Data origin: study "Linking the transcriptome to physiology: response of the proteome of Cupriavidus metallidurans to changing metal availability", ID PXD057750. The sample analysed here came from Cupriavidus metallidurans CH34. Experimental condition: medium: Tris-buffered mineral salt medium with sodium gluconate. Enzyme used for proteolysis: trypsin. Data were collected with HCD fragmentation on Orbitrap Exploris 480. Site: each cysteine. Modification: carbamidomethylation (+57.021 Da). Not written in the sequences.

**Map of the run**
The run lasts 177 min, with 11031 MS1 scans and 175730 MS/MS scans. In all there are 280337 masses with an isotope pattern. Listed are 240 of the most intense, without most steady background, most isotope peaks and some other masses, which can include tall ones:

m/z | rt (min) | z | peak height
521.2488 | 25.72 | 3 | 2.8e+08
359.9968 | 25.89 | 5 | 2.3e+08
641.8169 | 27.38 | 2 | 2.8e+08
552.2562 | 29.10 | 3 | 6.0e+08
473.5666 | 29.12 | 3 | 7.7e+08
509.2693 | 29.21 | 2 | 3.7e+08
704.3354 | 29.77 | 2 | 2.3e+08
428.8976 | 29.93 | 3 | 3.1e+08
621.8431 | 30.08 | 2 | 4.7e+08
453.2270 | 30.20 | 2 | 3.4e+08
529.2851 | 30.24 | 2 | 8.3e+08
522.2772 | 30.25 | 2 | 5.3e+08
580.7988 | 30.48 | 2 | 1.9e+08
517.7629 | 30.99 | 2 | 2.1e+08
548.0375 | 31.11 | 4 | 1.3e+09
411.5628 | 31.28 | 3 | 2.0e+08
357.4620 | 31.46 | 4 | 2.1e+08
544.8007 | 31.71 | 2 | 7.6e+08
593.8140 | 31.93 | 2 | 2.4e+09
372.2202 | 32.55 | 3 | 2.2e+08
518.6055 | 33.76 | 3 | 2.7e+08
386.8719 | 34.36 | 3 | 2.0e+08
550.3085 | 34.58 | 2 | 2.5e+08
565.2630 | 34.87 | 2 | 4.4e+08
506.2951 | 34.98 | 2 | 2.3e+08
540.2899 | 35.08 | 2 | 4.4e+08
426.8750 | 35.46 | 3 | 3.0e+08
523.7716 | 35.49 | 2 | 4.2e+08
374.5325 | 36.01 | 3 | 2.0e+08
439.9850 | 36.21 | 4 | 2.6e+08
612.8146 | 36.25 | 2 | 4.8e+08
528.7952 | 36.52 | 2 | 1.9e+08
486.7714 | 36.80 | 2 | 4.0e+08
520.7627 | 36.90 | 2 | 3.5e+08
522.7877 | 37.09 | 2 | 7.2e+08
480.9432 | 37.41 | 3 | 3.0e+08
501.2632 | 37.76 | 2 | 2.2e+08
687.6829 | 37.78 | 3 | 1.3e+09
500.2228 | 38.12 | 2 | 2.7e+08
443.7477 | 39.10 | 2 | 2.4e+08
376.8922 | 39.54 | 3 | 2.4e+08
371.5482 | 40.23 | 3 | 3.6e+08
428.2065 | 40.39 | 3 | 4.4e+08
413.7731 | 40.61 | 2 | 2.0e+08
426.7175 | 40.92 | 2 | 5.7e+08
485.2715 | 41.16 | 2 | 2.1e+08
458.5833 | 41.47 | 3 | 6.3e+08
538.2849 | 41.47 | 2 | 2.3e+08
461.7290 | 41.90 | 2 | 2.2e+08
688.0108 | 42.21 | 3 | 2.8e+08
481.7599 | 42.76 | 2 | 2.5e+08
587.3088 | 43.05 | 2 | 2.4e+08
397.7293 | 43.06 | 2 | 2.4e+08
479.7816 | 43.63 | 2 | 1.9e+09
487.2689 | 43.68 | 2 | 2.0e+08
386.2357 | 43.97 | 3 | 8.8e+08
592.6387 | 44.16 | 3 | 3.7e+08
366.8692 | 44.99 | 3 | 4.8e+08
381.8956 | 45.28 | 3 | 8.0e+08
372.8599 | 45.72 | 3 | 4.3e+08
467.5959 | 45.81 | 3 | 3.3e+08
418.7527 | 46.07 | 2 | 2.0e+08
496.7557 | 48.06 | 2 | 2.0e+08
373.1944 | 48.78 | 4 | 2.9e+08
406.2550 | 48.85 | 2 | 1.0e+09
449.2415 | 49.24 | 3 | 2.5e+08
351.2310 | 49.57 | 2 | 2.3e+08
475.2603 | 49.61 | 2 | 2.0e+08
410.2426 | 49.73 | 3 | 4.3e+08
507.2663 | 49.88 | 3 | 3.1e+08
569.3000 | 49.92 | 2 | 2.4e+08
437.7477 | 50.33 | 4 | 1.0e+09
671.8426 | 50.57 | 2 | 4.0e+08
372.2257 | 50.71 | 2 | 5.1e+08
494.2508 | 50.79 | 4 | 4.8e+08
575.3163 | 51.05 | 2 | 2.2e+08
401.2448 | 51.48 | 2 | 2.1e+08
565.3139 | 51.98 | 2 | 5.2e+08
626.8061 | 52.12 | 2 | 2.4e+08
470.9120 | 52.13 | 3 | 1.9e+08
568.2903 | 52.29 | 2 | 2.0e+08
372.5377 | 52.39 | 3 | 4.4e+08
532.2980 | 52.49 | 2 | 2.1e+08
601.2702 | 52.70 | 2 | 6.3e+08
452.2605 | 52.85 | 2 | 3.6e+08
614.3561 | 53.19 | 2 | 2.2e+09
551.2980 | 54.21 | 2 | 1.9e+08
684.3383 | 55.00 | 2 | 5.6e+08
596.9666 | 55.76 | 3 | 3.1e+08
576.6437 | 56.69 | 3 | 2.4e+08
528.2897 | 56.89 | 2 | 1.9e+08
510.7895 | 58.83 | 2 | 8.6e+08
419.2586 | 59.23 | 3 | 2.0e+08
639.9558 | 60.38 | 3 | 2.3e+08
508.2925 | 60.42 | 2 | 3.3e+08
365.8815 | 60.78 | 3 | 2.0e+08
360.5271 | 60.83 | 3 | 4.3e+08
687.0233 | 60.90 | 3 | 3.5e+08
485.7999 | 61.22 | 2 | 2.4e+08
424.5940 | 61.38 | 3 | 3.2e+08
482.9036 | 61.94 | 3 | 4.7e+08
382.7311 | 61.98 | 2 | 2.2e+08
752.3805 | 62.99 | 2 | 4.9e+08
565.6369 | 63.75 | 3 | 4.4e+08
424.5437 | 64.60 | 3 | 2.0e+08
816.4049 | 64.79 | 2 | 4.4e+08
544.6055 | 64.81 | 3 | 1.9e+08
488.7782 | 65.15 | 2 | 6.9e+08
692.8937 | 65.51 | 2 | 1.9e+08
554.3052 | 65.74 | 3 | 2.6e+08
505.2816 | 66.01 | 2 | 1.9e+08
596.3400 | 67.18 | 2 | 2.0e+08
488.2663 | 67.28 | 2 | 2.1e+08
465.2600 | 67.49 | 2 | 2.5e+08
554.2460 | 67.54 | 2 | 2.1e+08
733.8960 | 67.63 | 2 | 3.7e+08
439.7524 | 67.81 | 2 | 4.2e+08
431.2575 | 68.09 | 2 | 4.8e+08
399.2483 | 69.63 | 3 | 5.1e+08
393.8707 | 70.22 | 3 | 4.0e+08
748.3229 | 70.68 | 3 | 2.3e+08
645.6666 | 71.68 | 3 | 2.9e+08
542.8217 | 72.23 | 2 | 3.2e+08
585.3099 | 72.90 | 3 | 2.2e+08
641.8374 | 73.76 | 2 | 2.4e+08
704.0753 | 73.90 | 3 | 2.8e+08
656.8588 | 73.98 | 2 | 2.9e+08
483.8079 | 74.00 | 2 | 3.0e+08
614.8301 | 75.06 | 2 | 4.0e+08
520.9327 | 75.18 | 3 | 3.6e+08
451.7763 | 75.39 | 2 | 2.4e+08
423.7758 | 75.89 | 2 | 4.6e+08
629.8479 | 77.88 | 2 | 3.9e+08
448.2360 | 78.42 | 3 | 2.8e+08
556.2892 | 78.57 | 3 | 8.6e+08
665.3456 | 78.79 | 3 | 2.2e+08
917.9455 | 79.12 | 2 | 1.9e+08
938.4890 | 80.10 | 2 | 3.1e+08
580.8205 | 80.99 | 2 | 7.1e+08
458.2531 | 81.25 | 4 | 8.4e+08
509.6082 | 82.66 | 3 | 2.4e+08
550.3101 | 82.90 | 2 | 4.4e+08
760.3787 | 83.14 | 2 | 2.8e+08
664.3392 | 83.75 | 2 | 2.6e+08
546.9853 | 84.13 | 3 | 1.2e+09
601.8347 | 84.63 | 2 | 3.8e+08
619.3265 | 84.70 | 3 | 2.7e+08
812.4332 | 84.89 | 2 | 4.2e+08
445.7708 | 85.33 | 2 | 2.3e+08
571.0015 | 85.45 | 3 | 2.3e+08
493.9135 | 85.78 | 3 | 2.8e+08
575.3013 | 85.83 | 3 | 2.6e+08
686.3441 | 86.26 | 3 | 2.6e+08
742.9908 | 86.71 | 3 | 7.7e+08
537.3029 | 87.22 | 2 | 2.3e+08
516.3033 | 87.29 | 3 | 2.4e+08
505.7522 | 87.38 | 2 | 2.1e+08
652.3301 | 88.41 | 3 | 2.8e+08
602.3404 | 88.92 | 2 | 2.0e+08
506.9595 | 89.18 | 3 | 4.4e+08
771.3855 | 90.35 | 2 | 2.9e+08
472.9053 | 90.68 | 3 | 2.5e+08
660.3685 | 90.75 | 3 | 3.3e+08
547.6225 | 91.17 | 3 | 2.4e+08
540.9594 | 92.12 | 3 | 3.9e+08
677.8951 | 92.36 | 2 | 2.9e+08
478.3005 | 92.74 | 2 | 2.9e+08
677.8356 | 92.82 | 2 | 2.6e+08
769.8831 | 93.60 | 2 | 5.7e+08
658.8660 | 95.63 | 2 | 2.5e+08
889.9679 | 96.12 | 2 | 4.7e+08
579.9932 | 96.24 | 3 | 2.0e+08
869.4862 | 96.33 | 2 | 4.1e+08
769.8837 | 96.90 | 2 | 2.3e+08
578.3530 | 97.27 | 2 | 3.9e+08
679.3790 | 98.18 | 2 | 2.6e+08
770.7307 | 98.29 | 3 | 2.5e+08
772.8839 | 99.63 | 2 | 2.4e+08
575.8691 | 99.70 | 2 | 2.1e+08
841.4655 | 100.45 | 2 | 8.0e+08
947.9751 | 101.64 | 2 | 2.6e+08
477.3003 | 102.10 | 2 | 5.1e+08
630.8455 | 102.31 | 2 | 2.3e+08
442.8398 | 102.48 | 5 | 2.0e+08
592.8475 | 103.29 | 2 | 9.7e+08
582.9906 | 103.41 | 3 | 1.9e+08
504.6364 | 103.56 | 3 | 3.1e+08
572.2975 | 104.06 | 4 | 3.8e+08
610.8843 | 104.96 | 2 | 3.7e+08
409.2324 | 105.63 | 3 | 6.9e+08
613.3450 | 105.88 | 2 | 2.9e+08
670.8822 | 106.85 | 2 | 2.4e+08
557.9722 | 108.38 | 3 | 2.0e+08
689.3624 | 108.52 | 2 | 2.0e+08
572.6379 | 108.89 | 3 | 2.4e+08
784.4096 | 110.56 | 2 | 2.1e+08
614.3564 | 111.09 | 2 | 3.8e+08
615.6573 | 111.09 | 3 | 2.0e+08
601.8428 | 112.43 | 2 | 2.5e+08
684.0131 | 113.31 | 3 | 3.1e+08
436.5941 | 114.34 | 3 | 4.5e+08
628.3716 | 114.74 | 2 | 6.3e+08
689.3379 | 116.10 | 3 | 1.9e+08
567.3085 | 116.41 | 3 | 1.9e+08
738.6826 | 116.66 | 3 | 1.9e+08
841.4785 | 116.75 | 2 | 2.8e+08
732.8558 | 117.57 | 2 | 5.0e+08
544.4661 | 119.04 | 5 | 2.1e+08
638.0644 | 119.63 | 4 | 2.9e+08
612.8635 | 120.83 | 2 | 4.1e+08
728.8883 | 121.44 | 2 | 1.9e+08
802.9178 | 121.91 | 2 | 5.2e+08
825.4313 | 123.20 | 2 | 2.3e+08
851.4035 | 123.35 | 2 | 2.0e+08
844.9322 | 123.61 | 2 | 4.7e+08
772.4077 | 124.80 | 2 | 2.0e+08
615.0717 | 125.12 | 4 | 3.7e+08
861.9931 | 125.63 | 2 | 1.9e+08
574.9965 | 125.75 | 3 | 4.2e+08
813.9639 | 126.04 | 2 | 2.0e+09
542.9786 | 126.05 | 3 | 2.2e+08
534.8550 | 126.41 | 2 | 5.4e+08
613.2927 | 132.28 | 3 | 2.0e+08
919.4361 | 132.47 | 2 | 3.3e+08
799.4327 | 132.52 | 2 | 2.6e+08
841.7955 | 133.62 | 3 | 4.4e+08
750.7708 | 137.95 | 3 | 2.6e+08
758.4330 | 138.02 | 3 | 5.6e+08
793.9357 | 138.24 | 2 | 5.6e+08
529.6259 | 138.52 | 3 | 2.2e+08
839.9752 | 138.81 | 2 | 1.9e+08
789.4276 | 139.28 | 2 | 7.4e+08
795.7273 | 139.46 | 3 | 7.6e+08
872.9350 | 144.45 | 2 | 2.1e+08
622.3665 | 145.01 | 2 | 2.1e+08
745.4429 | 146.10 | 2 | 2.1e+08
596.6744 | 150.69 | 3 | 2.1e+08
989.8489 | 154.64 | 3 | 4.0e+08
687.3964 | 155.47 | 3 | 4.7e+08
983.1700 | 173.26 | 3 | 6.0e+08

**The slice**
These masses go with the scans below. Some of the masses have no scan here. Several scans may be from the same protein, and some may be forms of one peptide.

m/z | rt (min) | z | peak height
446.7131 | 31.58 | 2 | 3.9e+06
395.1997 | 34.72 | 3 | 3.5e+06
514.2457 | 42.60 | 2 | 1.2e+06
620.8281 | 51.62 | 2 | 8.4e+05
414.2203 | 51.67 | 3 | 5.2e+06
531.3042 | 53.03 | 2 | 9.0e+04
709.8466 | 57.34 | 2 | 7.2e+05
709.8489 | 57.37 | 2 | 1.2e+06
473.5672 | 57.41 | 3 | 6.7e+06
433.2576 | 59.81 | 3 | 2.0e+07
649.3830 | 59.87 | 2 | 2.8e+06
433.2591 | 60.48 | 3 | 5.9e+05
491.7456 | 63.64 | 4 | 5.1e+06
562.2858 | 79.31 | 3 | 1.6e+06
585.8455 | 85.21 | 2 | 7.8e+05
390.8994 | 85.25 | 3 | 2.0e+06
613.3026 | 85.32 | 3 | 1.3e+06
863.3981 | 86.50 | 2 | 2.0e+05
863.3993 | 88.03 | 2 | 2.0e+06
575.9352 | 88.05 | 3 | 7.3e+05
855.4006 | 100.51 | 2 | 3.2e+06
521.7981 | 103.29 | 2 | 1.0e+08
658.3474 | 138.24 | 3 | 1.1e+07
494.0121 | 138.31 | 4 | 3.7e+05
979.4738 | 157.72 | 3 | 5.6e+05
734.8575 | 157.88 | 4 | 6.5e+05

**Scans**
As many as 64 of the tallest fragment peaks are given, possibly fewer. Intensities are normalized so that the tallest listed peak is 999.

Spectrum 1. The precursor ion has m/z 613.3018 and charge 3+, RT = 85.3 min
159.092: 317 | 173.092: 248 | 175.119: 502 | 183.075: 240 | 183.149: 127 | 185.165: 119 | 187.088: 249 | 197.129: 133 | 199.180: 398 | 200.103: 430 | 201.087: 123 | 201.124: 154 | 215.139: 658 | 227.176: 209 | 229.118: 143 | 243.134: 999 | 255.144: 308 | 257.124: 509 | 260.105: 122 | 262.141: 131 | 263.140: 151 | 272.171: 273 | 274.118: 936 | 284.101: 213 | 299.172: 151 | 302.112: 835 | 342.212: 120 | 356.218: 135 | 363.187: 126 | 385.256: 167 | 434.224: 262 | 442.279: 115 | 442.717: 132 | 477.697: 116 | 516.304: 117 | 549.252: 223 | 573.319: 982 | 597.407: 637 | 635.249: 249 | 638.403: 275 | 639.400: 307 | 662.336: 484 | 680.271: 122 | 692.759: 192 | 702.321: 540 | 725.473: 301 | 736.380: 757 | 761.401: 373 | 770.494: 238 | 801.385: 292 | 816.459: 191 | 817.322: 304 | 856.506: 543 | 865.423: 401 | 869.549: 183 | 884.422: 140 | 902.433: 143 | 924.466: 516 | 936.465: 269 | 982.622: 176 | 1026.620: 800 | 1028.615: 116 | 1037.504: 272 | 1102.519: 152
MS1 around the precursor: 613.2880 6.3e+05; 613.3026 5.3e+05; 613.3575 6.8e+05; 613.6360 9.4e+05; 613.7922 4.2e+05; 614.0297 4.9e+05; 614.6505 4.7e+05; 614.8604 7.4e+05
Fragment ions:
* 159.092 = Imm-W
* 175.119 = y1+
* 255.144 = b3-H2O+
* 272.171 = y2+
* 385.256 = y3+
* 442.717 = b9-H2O++
* 516.304 = y4+
* 573.319 = y5+
* 702.321 = b7+
* 736.380 = y6+
* 801.385 = b8+
* 865.423 = y7+
* 884.422 = b9-H2O+
* 902.433 = b9+
* 936.465 = y8+
* 1037.504 = y9+
* 1102.519 = b11+
First choice: KGSGEGWVTAEYGMLPR
Assignment confidence: confident, 99%
From: Ribonuclease PH (rph, Q1LQ38)
Probably co-isolated: DWYVIDATDK [z=2] - y2+ 262.141, b2+ 302.112, y3+ 363.187, y4+ 434.224, y5+ 549.252, y6+ 662.336, y7+ 761.401, y8+ 924.466

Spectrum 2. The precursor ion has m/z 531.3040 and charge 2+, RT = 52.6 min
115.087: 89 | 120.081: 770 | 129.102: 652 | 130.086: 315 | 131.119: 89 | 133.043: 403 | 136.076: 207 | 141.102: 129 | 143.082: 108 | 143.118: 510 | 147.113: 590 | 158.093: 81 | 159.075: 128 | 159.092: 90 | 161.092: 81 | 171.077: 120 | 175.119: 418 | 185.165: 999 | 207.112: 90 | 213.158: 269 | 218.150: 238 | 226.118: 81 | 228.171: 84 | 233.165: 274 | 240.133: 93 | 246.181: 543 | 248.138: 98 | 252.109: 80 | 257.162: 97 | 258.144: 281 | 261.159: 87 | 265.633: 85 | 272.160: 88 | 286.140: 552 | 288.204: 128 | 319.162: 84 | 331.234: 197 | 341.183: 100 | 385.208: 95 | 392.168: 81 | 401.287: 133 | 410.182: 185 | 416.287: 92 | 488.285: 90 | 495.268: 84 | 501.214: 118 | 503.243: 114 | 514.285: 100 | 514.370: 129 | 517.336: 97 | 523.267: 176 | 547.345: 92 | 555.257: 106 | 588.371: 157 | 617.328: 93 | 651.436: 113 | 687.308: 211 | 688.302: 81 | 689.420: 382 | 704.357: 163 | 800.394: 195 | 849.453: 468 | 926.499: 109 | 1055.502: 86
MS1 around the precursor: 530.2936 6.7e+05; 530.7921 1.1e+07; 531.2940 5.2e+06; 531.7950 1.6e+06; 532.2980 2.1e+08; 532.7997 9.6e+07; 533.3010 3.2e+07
Fragment ions:
* 129.102 = y1-H2O+
* 130.086 = y1-NH3+
* 133.043 = Imm-C(cam)
* 147.113 = y1+
* 185.165 = a2+
* 213.158 = b2+
* 218.150 = y2+
* 240.133 = int(ASV-H2O)
* 258.144 = int(ASV)
* 331.234 = y3+
* 517.336 = y5+
* 588.371 = y6+
* 689.420 = y7+
* 849.453 = y8+
First choice: VLCTASVLAK
Assignment confidence: confident, 99%
From: Ribonuclease PH (rph, Q1LQ38)
Probably co-isolated: GGHSAIVSTSGNEDCHIILR [z=4] - y1+ 175.119, b3+ 252.109, y2+ 288.204, y3+ 401.287, b5+ 410.182, y4+ 514.370

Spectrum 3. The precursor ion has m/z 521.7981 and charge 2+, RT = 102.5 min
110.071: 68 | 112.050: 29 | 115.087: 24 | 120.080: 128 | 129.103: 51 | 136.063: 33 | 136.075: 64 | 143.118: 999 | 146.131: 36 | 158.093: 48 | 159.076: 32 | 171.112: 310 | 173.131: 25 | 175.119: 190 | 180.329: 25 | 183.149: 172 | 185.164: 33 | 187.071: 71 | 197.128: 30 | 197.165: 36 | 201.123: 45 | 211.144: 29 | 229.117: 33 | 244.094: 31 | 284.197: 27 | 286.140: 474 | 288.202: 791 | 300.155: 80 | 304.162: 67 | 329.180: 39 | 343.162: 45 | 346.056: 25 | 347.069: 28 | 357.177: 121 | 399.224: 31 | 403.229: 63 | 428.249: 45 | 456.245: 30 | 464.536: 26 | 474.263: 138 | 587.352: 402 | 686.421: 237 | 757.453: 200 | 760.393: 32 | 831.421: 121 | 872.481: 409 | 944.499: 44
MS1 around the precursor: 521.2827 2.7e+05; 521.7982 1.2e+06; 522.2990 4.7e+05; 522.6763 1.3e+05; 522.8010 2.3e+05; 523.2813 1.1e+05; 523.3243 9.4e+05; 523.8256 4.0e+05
Fragment ions:
* 143.118 = a2+
* 158.093 = y1-NH3+
* 159.076 = int(DA-CO)
* 171.112 = b2+
* 175.119 = y1+
* 187.071 = int(DA)
* 201.123 = int(ID-CO)
* 229.117 = int(ID)
* 284.197 = int(AVL)
* 286.140 = b3+
* 288.202 = y2+
* 300.155 = int(IDA)
* 329.180 = a4+
* 357.177 = b4+
* 399.224 = int(IDAV)
* 403.229 = y3+
* 428.249 = a5+
* 456.245 = b5+
* 474.263 = y4+
* 587.352 = y5+
* 686.421 = y6+
* 757.453 = y7+
* 872.481 = y8+
First choice: GIDAVLADLR
Assignment confidence: confident, 99%
From: Large ribosomal subunit protein bL28 (rpmB, Q1LJD3)

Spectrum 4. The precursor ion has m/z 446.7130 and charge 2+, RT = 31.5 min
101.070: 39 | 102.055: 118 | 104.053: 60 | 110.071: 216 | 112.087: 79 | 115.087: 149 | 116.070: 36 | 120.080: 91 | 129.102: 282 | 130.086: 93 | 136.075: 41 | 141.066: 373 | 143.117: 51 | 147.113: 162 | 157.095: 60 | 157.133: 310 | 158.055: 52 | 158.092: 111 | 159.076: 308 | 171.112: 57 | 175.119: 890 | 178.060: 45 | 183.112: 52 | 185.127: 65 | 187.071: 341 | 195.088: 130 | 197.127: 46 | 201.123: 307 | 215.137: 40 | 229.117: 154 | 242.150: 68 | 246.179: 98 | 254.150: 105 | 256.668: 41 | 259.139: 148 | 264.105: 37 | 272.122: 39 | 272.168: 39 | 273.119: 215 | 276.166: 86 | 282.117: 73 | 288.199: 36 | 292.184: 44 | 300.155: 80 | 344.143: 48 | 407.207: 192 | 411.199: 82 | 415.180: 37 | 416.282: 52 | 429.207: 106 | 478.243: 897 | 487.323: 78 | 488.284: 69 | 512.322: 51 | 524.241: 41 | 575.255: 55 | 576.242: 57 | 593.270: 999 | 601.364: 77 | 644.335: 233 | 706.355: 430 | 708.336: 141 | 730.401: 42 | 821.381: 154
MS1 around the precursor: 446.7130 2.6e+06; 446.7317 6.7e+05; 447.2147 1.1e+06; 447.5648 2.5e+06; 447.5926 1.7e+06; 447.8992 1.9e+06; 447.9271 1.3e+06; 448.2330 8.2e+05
Fragment ions:
* 104.053 = Imm-M
* 112.087 = Imm-R-NH3
* 158.092 = y1-NH3+
* 159.076 = a2+
* 175.119 = y1+
* 187.071 = b2+
* 201.123 = int(DL-CO)
* 229.117 = int(DL)
* 259.139 = y2-NH3+
* 276.166 = y2+
* 300.155 = b3+
* 344.143 = int(DLD)
* 407.207 = y3+
* 411.199 = y7++
* 415.180 = b4+
* 478.243 = y4+
* 575.255 = y5-H2O+
* 576.242 = y5-NH3+
* 593.270 = y5+
* 706.355 = y6+
* 821.381 = y7+
First choice: ADLDAMTR
Assignment confidence: confident, 99%
From: Ribonuclease PH (rph, Q1LQ38)

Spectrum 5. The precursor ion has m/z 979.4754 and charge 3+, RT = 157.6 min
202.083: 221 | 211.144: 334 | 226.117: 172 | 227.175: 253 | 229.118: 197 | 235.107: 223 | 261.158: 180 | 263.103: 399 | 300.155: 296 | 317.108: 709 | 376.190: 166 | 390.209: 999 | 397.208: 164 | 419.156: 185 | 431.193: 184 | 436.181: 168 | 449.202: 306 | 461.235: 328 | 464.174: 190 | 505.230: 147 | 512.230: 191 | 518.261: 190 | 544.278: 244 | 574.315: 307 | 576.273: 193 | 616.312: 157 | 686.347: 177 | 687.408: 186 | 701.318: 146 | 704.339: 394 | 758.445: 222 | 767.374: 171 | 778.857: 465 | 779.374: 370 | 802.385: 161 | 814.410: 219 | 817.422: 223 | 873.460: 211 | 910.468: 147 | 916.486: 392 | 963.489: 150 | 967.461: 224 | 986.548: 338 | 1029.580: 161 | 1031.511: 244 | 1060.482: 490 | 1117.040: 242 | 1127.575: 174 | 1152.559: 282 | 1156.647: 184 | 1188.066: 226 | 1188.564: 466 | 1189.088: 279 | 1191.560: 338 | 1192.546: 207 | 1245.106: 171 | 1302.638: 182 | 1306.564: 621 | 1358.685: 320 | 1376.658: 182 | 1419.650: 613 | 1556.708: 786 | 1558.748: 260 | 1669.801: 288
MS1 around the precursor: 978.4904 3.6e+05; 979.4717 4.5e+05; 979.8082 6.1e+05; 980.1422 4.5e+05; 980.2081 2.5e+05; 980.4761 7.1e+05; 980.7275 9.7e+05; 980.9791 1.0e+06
Fragment ions:
* 229.118 = int(DL)
* 235.107 = int(FD-CO)
* 263.103 = int(FD)
* 300.155 = int(DLA)
* 390.209 = y4+
* 431.193 = b4-H2O+
* 449.202 = b4+
* 505.230 = y5+
* 544.278 = b5-H2O+
* 576.273 = y6+
* 686.347 = b7-H2O+
* 701.318 = y13-H2O++
* 704.339 = y7+
* 778.857 = y14++
* 817.422 = y8+
* 916.486 = y9+
* 967.461 = y17++
* 1031.511 = y10+
* 1060.482 = y19++
* 1117.040 = b20++
* 1152.559 = y21++
* 1188.066 = y22++
* 1188.564 = y22++ isotope
* 1191.560 = y11+
* 1302.638 = b24++
* 1306.564 = y12+
* 1419.650 = y13+
* 1556.708 = y14+
* 1669.801 = y15+
First choice: SVFDLAALGEYTIHLDCDVLQADGGTR
Assignment confidence: confident, 99%
From: Ribonuclease PH (rph, Q1LQ38)

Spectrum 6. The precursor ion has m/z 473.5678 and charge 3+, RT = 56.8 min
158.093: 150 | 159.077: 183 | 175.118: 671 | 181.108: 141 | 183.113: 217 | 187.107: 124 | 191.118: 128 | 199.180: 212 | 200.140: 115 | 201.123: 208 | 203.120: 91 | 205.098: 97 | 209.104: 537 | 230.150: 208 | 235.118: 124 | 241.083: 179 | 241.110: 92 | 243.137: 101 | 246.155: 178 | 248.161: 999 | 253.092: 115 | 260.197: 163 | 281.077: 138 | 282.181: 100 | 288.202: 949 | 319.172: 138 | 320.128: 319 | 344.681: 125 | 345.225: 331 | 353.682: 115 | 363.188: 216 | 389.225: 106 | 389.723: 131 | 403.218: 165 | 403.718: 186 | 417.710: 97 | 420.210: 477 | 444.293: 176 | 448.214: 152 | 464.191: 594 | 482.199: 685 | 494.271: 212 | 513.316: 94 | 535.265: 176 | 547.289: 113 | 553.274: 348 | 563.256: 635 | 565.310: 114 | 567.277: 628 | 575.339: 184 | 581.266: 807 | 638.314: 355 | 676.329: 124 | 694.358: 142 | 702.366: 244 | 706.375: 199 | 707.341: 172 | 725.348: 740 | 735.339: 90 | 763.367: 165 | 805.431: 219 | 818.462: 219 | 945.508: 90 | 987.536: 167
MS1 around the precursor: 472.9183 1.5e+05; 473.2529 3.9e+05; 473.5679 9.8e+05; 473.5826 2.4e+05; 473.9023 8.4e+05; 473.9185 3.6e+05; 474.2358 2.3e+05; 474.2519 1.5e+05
Fragment ions:
* 159.077 = int(SA)
* 181.108 = a2+
* 183.113 = int(LS-H2O)
* 187.107 = int(SV)
* 201.123 = int(LS)
* 205.098 = int(FG)
* 209.104 = b2+
* 230.150 = y2-H2O+
* 248.161 = y2+
* 363.188 = y3+
* 417.710 = b9-H2O++
* 420.210 = y4+
* 464.191 = b5-H2O+
* 482.199 = b5+
* 553.274 = a6+
* 563.256 = b6-H2O+
* 567.277 = y5+
* 581.266 = b6+
* 638.314 = y6+
* 694.358 = b7+
* 707.341 = y7-H2O+
* 725.348 = y7+
First choice: HAEGSVLSAFGDTK
Assignment confidence: confident, 99%
From: Ribonuclease PH (rph, Q1LQ38)

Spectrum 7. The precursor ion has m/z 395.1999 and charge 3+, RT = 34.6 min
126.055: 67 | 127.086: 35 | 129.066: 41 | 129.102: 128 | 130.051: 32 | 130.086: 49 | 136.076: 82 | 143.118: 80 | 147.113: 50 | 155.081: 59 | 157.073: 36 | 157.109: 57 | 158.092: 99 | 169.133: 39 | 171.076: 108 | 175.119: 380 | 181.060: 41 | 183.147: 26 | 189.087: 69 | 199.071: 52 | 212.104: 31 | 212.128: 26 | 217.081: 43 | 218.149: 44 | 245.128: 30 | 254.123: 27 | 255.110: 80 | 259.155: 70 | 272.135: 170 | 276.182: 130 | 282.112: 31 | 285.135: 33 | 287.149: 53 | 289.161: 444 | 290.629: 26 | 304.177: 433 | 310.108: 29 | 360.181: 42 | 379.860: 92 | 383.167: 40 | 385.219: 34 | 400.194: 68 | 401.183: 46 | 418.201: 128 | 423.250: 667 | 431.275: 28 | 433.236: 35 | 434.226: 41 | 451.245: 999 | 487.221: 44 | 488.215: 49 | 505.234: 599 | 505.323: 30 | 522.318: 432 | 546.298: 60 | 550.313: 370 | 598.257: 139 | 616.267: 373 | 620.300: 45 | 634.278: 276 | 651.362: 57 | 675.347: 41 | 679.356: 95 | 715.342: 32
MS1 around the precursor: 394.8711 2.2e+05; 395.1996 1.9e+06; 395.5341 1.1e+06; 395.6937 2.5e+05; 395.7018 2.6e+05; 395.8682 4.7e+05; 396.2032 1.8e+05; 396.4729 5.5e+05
Fragment ions:
* 157.109 = y1-H2O+
* 158.092 = y1-NH3+
* 175.119 = y1+
* 189.087 = int(ES-CO)
* 199.071 = int(ES-H2O)
* 217.081 = int(ES)
* 272.135 = y2-NH3+
* 276.182 = a2+
* 287.149 = b2-NH3+
* 289.161 = y2+
* 304.177 = b2+
* 400.194 = y3-H2O+
* 418.201 = y3+
* 423.250 = a3+
* 433.236 = b3-H2O+
* 451.245 = b3+
* 487.221 = y4-H2O+
* 488.215 = y4-NH3+
* 505.234 = y4+
* 522.318 = a4+
* 550.313 = b4+
* 616.267 = y5-H2O+
* 634.278 = y5+
* 651.362 = a5+
* 679.356 = b5+
* 715.342 = y6-H2O+
First choice: RFFVESENR
Assignment confidence: confident, 99%
From: Large ribosomal subunit protein bL28 (rpmB, Q1LJD3)

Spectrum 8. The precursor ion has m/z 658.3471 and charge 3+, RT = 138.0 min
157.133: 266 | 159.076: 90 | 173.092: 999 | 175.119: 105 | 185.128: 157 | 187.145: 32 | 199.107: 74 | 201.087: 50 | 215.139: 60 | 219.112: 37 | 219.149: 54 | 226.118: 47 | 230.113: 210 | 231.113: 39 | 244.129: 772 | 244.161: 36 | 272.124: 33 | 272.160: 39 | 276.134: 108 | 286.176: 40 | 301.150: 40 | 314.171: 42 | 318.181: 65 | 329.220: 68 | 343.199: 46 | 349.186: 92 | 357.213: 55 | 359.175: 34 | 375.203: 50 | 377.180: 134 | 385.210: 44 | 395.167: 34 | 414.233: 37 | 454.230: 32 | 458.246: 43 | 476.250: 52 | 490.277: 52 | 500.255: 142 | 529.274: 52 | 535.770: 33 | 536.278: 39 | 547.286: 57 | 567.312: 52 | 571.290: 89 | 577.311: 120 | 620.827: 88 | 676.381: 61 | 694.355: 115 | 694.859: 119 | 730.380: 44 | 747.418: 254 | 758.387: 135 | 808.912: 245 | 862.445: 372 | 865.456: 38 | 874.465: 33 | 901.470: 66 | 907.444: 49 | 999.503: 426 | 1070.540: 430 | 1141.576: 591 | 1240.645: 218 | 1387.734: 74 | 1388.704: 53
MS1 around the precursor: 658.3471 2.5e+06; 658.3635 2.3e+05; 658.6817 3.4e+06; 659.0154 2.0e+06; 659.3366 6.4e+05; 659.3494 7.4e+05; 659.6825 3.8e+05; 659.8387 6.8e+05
Fragment ions:
* 157.133 = int(AI-CO)
* 159.076 = int(TG)
* 173.092 = b2+
* 175.119 = y1+
* 185.128 = int(AI)
* 187.145 = int(IT-CO)
* 215.139 = int(IT)
* 219.112 = int(AF)
* 226.118 = b3-H2O+
* 230.113 = int(TGA)
* 244.129 = b3+
* 272.160 = int(ITG)
* 276.134 = int(GAF)
* 286.176 = int(AIT)
* 318.181 = int(AFV)
* 329.220 = a4+
* 343.199 = int(AITG)
* 357.213 = b4+
* 375.203 = int(GAFV)
* 377.180 = int(TGAF)
* 395.167 = int(AAHD)
* 490.277 = y4+
* 500.255 = y9++
* 535.770 = y10++
* 571.290 = y11++
* 577.311 = y5+
* 620.827 = y12++
* 676.381 = y6+
* 694.355 = y13++
* 694.859 = y13++ isotope
* 747.418 = y7+
* 758.387 = y15++
* 808.912 = y16++
* 862.445 = y8+
* 865.456 = y17++
* 999.503 = y9+
* 1070.540 = y10+
* 1141.576 = y11+
* 1240.645 = y12+
First choice: TAAITGAFVAAHDAVSAMLR
Assignment confidence: confident, 99%
From: Ribonuclease PH (rph, Q1LQ38)

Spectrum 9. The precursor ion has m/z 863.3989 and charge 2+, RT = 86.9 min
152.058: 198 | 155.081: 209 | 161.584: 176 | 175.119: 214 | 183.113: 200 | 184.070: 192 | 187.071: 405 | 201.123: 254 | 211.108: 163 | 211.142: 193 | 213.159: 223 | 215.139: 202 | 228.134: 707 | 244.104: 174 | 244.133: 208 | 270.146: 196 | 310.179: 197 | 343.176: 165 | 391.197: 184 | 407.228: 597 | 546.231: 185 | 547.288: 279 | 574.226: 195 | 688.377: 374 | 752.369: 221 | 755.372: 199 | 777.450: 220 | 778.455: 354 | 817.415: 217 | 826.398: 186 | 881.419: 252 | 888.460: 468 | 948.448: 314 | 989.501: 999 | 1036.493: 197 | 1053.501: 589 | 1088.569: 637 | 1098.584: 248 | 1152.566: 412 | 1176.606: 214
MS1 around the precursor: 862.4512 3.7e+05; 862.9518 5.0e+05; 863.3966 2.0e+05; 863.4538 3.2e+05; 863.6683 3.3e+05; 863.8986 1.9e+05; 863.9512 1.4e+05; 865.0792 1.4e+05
Fragment ions:
* 175.119 = y1+
* 184.070 = b3-H2O+
* 546.231 = a6+
* 574.226 = b6+
* 688.377 = y6-CH4SO+
* 752.369 = y6+
* 817.415 = y7-CH4SO+
* 881.419 = y7+
* 888.460 = y8-CH4SO+
* 989.501 = y9-CH4SO+
* 1036.493 = y9-NH3+
* 1053.501 = y9+
* 1088.569 = y10-CH4SO+
* 1152.566 = y10+
First choice: GSGEGWVTAEYGM(ox)LPR
Assignment confidence: probable, 90%
From: Ribonuclease PH (rph, Q1LQ38)

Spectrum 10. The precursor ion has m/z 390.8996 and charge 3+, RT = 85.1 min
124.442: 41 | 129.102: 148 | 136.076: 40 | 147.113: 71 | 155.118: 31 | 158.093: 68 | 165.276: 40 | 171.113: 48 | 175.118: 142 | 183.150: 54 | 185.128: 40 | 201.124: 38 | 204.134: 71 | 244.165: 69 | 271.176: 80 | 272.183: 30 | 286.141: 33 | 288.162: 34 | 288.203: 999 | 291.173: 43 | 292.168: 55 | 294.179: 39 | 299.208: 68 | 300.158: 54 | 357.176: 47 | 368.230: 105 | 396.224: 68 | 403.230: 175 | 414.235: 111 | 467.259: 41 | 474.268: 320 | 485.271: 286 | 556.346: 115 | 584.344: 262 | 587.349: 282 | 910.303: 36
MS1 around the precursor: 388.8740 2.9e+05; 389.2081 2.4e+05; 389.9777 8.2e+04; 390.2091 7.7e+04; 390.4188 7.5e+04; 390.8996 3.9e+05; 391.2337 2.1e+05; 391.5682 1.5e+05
Against scan 3, the neutral mass is about 128.10 Da heavier. Recurring here: that scan's y1+, y2+, y3+, y4+ and y5+. Shifted by that mass: scan 3's b2+ to 299.208 (b3+ here), b3+ to 414.235 (b4+ here), b4+ to 485.271 (b5+ here), b5+ to 584.344 (b6+ here).
Fragment ions:
* 158.093 = y1-NH3+
* 171.113 = int(GI)
* 175.118 = y1+
* 185.128 = int(LA)
* 271.176 = y2-NH3+
* 286.141 = int(GID)
* 288.203 = y2+
* 294.179 = y5++
* 299.208 = b3+
* 357.176 = int(GIDA)
* 396.224 = b4-H2O+
* 403.230 = y3+
* 414.235 = b4+
* 467.259 = b5-H2O+
* 474.268 = y4+
* 485.271 = b5+
* 556.346 = a6+
* 584.344 = b6+
* 587.349 = y5+
First choice: KGIDAVLADLR
Assignment confidence: confident, 99%
From: Large ribosomal subunit protein bL28 (rpmB, Q1LJD3)

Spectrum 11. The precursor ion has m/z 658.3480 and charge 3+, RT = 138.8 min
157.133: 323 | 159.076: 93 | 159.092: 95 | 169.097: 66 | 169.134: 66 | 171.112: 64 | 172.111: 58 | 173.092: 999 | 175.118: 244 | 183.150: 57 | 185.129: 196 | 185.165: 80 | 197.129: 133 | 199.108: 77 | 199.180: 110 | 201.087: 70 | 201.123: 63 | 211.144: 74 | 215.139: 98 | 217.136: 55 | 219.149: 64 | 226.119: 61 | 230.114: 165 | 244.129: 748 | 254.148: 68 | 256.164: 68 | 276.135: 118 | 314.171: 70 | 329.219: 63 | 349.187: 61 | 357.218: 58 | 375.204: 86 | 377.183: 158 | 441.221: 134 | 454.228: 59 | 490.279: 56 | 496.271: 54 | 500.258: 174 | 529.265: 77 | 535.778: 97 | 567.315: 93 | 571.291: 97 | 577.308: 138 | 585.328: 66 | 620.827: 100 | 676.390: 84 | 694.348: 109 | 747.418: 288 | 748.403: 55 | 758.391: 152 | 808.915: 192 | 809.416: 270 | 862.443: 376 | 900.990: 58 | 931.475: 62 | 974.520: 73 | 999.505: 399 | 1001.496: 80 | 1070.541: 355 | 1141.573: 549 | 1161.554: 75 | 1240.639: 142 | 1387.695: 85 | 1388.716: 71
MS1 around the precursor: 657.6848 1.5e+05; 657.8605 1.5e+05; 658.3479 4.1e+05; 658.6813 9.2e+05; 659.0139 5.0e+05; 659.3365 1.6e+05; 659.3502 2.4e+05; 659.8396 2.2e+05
The same precursor as scan 8. The peaks in common include scan 8's y10++, y11+, y11++, y12+, y12++, y13++, y15++ and y16++.
Fragment ions:
* 157.133 = int(AI-CO)
* 159.076 = int(TG)
* 171.112 = int(VA)
* 173.092 = b2+
* 175.118 = y1+
* 185.129 = int(AI)
* 197.129 = int(IT-H2O)
* 215.139 = int(IT)
* 226.119 = b3-H2O+
* 230.114 = int(TGA)
* 244.129 = b3+
* 256.164 = int(AAI)
* 276.135 = int(GAF)
* 329.219 = a4+
* 357.218 = b4+
* 375.204 = int(GAFV)
* 377.183 = int(TGAF)
* 490.279 = y4+
* 500.258 = y9++
* 535.778 = y10++
* 571.291 = y11++
* 577.308 = y5+
* 620.827 = y12++
* 676.390 = y6+
* 694.348 = y13++
* 747.418 = y7+
* 758.391 = y15++
* 808.915 = y16++
* 809.416 = y16++ isotope
* 862.443 = y8+
* 900.990 = y18++
* 974.520 = b11+
* 999.505 = y9+
* 1070.541 = y10+
* 1141.573 = y11+
* 1240.639 = y12+
* 1387.695 = y13+
First choice: TAAITGAFVAAHDAVSAMLR
Assignment confidence: confident, 99%
From: Ribonuclease PH (rph, Q1LQ38)

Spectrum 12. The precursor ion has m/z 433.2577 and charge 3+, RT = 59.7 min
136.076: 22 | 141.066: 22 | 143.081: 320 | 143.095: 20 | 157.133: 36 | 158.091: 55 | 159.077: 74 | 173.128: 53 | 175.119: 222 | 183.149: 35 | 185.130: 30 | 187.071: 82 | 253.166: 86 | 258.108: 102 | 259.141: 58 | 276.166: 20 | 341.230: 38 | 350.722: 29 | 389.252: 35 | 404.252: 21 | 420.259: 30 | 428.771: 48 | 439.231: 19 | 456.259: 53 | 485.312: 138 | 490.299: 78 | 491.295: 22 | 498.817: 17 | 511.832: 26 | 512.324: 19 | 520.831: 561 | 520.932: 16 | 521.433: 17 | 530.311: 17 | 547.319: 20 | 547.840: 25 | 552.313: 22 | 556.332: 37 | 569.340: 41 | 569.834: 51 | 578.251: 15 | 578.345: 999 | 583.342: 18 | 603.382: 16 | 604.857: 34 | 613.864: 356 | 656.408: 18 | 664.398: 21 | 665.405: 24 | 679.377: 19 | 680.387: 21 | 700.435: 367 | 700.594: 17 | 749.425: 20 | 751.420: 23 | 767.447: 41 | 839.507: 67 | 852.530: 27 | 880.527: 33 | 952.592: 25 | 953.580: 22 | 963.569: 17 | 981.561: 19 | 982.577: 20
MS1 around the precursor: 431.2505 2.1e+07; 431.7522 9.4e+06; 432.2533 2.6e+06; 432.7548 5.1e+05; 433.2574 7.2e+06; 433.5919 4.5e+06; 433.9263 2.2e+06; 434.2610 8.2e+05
Fragment ions:
* 143.081 = b2+
* 157.133 = int(AL-CO)
* 158.091 = y1-NH3+
* 159.077 = int(AD-CO)
* 175.119 = y1+
* 185.130 = int(AL)
* 187.071 = int(AD)
* 258.108 = b3+
* 259.141 = y2-NH3+
* 276.166 = y2+
* 341.230 = int(ALR)
* 350.722 = y6++
* 389.252 = y3+
* 420.259 = y7-NH3++
* 428.771 = y7++
* 456.259 = int(DALR)
* 485.312 = y8++
* 490.299 = y4+
* 511.832 = y9-H2O++
* 520.831 = y9++
* 569.340 = y10-H2O++
* 569.834 = y10-NH3++
* 578.345 = y10++
* 603.382 = y5+
* 604.857 = y11-H2O++
* 613.864 = y11++
* 700.435 = y6+
* 839.507 = y7-NH3+
* 952.592 = y8-NH3+
First choice: AADALRPITLTR
Assignment confidence: confident, 99%
From: Ribonuclease PH (rph, Q1LQ38)

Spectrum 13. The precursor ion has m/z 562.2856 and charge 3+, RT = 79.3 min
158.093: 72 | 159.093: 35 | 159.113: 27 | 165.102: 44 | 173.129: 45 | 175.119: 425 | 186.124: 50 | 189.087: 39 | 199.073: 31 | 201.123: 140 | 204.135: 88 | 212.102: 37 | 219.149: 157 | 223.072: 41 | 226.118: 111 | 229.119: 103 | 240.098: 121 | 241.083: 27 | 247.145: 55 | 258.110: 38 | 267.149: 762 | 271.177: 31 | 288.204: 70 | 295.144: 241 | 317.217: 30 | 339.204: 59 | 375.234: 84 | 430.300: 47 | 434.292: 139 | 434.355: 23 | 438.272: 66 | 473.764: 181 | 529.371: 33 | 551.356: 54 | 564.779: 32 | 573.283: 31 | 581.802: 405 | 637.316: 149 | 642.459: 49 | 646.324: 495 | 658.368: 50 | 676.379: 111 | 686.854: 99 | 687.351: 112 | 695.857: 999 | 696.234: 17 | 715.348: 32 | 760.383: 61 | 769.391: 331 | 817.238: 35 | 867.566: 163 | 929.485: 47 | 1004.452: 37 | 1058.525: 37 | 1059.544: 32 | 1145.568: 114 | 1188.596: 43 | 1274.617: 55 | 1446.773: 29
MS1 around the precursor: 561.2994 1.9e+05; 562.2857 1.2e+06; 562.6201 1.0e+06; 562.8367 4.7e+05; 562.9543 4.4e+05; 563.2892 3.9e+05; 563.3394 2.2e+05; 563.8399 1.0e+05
Fragment ions:
* 158.093 = y1-NH3+
* 159.093 = Imm-W
* 173.129 = int(SL-CO)
* 175.119 = y1+
* 201.123 = int(SL)
* 219.149 = int(FV-CO)
* 229.119 = int(VE)
* 247.145 = int(FV)
* 267.149 = a2+
* 271.177 = y2-NH3+
* 288.204 = y2+
* 295.144 = b2+
* 375.234 = y3+
* 473.764 = y7++
* 573.283 = y9-NH3++
* 581.802 = y9++
* 637.316 = y10-H2O++
* 646.324 = y10++
* 658.368 = y5-H2O+
* 676.379 = y5+
* 686.854 = y11-H2O++
* 687.351 = y11-H2O++ isotope
* 695.857 = y11++
* 760.383 = y12-H2O++
* 769.391 = y12++
* 1145.568 = y9-NH3+
* 1274.617 = y10-NH3+
First choice: FFVESENRW(ox)VSLR
Assignment confidence: likely, 75%
Runners-up: something unlisted (unlikely, 25%)
From: Large ribosomal subunit protein bL28 (rpmB, Q1LJD3), if the peptide is right

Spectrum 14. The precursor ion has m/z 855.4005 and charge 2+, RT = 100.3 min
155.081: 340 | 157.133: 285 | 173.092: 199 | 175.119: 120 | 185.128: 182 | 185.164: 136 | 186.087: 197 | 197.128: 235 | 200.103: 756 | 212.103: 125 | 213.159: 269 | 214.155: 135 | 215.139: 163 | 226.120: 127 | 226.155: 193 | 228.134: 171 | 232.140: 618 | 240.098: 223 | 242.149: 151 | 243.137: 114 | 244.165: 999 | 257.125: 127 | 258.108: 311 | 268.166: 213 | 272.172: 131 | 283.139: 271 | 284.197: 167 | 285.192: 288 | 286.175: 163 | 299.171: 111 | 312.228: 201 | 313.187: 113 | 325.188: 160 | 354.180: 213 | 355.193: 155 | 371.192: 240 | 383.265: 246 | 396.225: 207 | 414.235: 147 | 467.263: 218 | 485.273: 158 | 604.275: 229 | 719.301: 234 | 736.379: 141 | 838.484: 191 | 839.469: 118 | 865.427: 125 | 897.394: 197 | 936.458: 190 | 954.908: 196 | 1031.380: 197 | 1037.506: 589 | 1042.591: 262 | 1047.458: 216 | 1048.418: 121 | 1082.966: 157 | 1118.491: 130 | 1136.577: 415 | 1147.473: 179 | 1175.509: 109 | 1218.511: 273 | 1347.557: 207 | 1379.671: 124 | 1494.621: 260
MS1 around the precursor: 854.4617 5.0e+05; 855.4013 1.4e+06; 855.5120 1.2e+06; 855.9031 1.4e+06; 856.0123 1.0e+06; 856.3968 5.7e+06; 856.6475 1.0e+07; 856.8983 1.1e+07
Relative to scan 9, this peptide measures about 16.00 Da lighter. Recurring here: that scan's y1+. Shifted by that mass: scan 9's y6+ to 736.379, y7+ to 865.427, y9+ to 1037.506, y10+ to 1136.577.
Fragment ions:
* 175.119 = y1+
* 272.172 = y2+
* 736.379 = y6+
* 865.427 = y7+
* 936.458 = y8+
* 1037.506 = y9+
* 1136.577 = y10+
* 1379.671 = y12+
First choice: GSGEGWVTAEYGMLPR
Assignment confidence: probable, 90%
From: Ribonuclease PH (rph, Q1LQ38)

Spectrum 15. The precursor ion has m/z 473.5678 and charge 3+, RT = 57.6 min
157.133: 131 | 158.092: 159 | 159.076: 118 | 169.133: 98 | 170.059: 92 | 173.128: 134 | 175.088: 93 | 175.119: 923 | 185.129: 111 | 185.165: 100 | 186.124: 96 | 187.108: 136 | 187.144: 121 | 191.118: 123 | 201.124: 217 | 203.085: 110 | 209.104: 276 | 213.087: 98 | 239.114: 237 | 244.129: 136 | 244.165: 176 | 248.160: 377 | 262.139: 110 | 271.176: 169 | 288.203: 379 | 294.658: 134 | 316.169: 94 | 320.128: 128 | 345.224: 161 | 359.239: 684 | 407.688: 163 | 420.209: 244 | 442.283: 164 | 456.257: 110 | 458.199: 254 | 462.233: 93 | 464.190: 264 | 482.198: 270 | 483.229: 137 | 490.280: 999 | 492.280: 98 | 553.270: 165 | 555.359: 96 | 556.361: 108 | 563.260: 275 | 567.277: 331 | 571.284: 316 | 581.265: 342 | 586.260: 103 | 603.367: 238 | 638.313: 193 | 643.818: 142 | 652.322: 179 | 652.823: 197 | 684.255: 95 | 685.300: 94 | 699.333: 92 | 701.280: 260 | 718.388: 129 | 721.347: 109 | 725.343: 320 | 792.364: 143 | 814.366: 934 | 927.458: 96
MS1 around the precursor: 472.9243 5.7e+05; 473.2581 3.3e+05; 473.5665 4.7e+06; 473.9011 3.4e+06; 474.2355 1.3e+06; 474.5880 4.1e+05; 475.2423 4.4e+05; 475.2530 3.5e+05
Same precursor as scan 6. Shared peaks include scan 6's b2+, b5+, b6+, y2+, y4+, y5+, y6+ and y7+.
Fragment ions:
* 209.104 = b2+
* 244.129 = int(GSV)
* 248.160 = y2+
* 420.209 = y4+
* 464.190 = b5-H2O+
* 482.198 = b5+
* 553.270 = a6+
* 563.260 = b6-H2O+
* 567.277 = y5+
* 581.265 = b6+
* 638.313 = y6+
* 725.343 = y7+
First choice: HAEGSVLSAFGDTK
Assignment confidence: confident, 99%
From: Ribonuclease PH (rph, Q1LQ38)

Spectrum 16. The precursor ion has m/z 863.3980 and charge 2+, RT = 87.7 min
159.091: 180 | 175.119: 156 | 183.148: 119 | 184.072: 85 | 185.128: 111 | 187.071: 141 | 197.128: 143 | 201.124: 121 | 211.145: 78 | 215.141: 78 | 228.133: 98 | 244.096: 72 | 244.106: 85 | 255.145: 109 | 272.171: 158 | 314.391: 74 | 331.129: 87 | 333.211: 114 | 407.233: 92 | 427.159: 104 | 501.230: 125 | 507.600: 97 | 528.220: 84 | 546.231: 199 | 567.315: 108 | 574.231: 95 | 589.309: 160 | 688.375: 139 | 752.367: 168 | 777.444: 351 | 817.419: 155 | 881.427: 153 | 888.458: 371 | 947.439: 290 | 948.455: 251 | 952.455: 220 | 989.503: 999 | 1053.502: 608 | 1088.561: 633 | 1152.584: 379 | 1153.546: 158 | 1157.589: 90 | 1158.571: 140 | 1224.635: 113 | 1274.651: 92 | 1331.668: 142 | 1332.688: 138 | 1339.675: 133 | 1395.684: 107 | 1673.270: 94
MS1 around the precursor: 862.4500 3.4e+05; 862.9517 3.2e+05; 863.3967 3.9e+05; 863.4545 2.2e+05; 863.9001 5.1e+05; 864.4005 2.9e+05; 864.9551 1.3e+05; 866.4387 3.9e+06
Same precursor as scan 9. Shared peaks include that scan's b6+, y1+, y6+, y7+, y9+ and y10+.
Fragment ions:
* 159.091 = Imm-W
* 175.119 = y1+
* 184.072 = b3-H2O+
* 244.096 = int(GEG)
* 255.145 = y2-NH3+
* 272.171 = y2+
* 331.129 = b4+
* 546.231 = a6+
* 574.231 = b6+
* 589.309 = y5+
* 688.375 = y6-CH4SO+
* 752.367 = y6+
* 817.419 = y7-CH4SO+
* 881.427 = y7+
* 888.458 = y8-CH4SO+
* 952.455 = y8+
* 989.503 = y9-CH4SO+
* 1053.502 = y9+
* 1152.584 = y10+
* 1274.651 = y11-CH4SO+
* 1331.668 = y12-CH4SO+
* 1395.684 = y12+
First choice: GSGEGWVTAEYGM(ox)LPR
Assignment confidence: confident, 99%
From: Ribonuclease PH (rph, Q1LQ38)

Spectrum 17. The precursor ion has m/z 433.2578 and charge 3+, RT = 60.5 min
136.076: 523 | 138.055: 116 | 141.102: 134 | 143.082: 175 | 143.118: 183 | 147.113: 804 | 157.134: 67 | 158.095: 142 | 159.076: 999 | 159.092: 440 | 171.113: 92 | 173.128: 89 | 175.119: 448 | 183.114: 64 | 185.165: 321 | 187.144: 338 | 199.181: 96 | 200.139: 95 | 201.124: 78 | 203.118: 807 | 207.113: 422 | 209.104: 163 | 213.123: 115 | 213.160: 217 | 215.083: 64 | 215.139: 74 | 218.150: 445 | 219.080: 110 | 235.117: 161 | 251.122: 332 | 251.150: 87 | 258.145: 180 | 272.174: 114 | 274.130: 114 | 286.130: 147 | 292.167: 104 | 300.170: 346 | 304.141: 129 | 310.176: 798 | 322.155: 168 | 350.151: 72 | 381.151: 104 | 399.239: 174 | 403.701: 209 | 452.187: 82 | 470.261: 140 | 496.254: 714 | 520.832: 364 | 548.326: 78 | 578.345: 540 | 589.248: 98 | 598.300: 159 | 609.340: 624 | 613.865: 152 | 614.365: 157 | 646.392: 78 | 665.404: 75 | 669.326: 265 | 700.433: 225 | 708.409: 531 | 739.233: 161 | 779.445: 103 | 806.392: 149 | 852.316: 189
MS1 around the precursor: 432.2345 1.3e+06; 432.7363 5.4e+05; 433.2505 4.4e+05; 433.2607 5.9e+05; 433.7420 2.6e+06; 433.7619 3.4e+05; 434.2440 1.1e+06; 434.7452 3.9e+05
The same precursor as scan 12. Shared peaks include that scan's b2+, y1+, y6+, y9++, y10++ and y11++.
Fragment ions:
* 143.082 = b2+
* 158.095 = y1-NH3+
* 175.119 = y1+
* 520.832 = y9++
* 578.345 = y10++
* 613.865 = y11++
* 614.365 = y11++ isotope
* 700.433 = y6+
First choice: AADALRPITLTR
Assignment confidence: probable, 90%
From: Ribonuclease PH (rph, Q1LQ38)
Probably co-isolated: SAVLWYK [z=2] - y1+ 147.113, b2+ 159.076, b3+ 258.145, y2+ 310.176, y3+ 496.254, y4+ 609.340, y5+ 708.409, y6+ 779.445

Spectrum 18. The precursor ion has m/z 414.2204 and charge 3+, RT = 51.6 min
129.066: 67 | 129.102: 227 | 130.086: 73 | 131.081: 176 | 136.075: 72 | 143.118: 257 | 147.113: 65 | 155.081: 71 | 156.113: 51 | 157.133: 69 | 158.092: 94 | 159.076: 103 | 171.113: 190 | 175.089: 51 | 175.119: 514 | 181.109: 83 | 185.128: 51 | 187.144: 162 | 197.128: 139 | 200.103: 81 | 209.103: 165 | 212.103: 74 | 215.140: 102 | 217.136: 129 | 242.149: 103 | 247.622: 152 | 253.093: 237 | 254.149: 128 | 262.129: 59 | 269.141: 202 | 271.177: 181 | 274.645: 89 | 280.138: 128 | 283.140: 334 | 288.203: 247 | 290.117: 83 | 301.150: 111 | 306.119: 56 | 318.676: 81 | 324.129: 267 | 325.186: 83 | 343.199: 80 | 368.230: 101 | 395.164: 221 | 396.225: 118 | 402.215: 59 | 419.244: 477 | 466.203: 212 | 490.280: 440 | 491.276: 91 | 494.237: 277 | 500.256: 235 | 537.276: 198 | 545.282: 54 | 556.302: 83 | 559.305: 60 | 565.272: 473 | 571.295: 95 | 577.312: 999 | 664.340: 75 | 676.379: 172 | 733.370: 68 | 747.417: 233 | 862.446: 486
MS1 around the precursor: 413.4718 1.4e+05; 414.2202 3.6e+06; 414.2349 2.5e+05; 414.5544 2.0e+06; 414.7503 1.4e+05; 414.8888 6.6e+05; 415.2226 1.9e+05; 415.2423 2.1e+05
Relative to scan 8, the neutral mass is about 732.38 Da lighter. The peaks in common include that scan's y1+, y4+, y5+, y6+, y7+, y8+, y9++ and y11++.
Fragment ions:
* 131.081 = int(SA-CO)
* 143.118 = a2+
* 158.092 = y1-NH3+
* 159.076 = int(SA)
* 171.113 = b2+
* 175.119 = y1+
* 181.109 = int(AH-CO)
* 209.103 = int(AH)
* 242.149 = b3+
* 247.622 = b5++
* 253.093 = int(HD)
* 271.177 = y2-NH3+
* 280.138 = int(AAH)
* 283.140 = b6++
* 288.203 = y2+
* 290.117 = int(SAM)
* 324.129 = int(AHD)
* 402.215 = y3-NH3+
* 419.244 = y3+
* 490.280 = y4+
* 494.237 = b5+
* 500.256 = y9++
* 537.276 = a6+
* 559.305 = y5-H2O+
* 565.272 = b6+
* 571.295 = y11++
* 577.312 = y5+
* 664.340 = b7+
* 676.379 = y6+
* 747.417 = y7+
* 862.446 = y8+
First choice: VAAHDAVSAMLR
Assignment confidence: confident, 99%
From: Ribonuclease PH (rph, Q1LQ38)

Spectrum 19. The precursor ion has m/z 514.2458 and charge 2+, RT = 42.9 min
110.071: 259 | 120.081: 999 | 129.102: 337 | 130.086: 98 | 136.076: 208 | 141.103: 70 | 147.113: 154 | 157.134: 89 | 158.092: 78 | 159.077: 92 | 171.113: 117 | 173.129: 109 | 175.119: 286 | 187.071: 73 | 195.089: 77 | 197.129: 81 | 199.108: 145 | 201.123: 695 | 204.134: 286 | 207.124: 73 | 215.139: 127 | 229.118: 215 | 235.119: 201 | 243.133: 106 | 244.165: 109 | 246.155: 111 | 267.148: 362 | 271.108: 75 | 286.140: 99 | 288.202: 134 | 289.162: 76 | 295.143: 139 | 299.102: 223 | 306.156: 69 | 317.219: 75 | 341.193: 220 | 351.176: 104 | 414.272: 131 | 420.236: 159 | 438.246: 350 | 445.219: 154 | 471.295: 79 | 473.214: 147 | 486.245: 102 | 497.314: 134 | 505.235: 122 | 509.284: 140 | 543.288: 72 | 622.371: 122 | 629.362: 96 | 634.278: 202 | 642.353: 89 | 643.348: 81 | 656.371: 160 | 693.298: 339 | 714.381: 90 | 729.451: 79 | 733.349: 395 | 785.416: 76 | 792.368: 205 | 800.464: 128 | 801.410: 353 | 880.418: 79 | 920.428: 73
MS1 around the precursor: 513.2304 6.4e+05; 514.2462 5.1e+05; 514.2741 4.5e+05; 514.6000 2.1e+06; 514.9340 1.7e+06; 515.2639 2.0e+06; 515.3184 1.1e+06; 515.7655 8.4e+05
Relative to scan 7, the neutral mass is about 156.10 Da lighter. Shared peaks include that scan's y1+, y2+, y4+ and y5+. Shifted by that mass: scan 7's b3+ to 295.143 (b2+ here).
Fragment ions:
* 120.081 = Imm-F
* 158.092 = y1-NH3+
* 175.119 = y1+
* 267.148 = a2+
* 289.162 = y2+
* 295.143 = b2+
* 505.235 = y4+
* 634.278 = y5+
* 733.349 = y6+
* 880.418 = y7+
First choice: FFVESENR
Assignment confidence: confident, 99%
From: Large ribosomal subunit protein bL28 (rpmB, Q1LJD3)

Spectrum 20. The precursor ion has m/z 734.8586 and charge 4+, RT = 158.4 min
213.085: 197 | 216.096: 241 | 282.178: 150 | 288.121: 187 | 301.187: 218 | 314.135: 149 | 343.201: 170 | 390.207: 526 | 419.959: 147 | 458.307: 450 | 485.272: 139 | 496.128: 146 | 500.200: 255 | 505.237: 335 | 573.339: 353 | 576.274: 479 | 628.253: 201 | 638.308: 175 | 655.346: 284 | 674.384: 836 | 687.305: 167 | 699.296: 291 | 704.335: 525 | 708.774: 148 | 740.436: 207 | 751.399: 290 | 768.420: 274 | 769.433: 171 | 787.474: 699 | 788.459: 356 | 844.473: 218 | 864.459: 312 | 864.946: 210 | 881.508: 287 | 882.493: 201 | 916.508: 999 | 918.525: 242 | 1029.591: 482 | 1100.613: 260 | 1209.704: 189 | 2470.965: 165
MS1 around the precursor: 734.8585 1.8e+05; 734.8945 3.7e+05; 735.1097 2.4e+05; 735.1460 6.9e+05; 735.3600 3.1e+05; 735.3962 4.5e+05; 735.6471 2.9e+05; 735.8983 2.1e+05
Same neutral mass as scan 5, in a different charge state. Shared peaks include that scan's y4+, y5+, y6+ and y7+.
Fragment ions:
* 390.207 = y4+
* 505.237 = y5+
* 576.274 = y6+
* 687.305 = y7-NH3+
* 704.335 = y7+
First choice: SVFDLAALGEYTIHLDCDVLQADGGTR
Assignment confidence: possible, 60%
Runners-up: something unlisted (possible, 40%)
From: Ribonuclease PH (rph, Q1LQ38), if the peptide is right

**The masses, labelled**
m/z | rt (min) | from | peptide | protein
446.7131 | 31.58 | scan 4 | ADLDAMTR | rph
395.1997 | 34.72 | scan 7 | RFFVESENR | rpmB
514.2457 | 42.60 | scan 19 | FFVESENR | rpmB
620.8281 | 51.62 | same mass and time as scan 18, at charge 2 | VAAHDAVSAMLR | rph
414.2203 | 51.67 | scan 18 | VAAHDAVSAMLR | rph
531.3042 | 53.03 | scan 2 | VLCTASVLAK | rph
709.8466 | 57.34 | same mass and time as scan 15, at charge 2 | HAEGSVLSAFGDTK | rph
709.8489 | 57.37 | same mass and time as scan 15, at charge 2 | HAEGSVLSAFGDTK | rph
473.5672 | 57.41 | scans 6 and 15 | HAEGSVLSAFGDTK | rph
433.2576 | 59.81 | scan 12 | AADALRPITLTR | rph
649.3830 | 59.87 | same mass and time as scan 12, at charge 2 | AADALRPITLTR | rph
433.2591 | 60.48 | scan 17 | AADALRPITLTR | rph
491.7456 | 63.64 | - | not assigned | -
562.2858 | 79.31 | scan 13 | FFVESENRW(ox)VSLR (uncertain) | rpmB, if the peptide is right
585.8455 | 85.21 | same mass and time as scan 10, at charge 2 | KGIDAVLADLR | rpmB
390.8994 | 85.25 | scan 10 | KGIDAVLADLR | rpmB
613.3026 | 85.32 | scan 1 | KGSGEGWVTAEYGMLPR | rph
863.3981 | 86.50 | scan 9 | GSGEGWVTAEYGM(ox)LPR | rph
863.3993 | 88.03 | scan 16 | GSGEGWVTAEYGM(ox)LPR | rph
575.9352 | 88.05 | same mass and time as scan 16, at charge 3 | GSGEGWVTAEYGM(ox)LPR | rph
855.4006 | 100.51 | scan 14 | GSGEGWVTAEYGMLPR | rph
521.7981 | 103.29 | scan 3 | GIDAVLADLR | rpmB
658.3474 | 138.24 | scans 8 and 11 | TAAITGAFVAAHDAVSAMLR | rph
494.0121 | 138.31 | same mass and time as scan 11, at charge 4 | TAAITGAFVAAHDAVSAMLR | rph
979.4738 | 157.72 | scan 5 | SVFDLAALGEYTIHLDCDVLQADGGTR | rph
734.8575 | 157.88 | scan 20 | SVFDLAALGEYTIHLDCDVLQADGGTR (uncertain) | rph, if the peptide is right

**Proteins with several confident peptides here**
- Scans 1, 2, 4, 5, 6, 8, 9, 11, 12, 14, 15, 16, 17 and 18: 9 peptides of Ribonuclease PH (rph, Q1LQ38). These scans cover residues 7-18, 23-46, 52-68, 100-146 and 212-219 of its 238 residues. Scan 20 may belong here too.
- Scans 3, 7, 10 and 19: 4 peptides of Large ribosomal subunit protein bL28 (rpmB, Q1LJD3). These scans cover residues 37-45 and 62-72 of its 77 residues. Scan 13 may belong here too.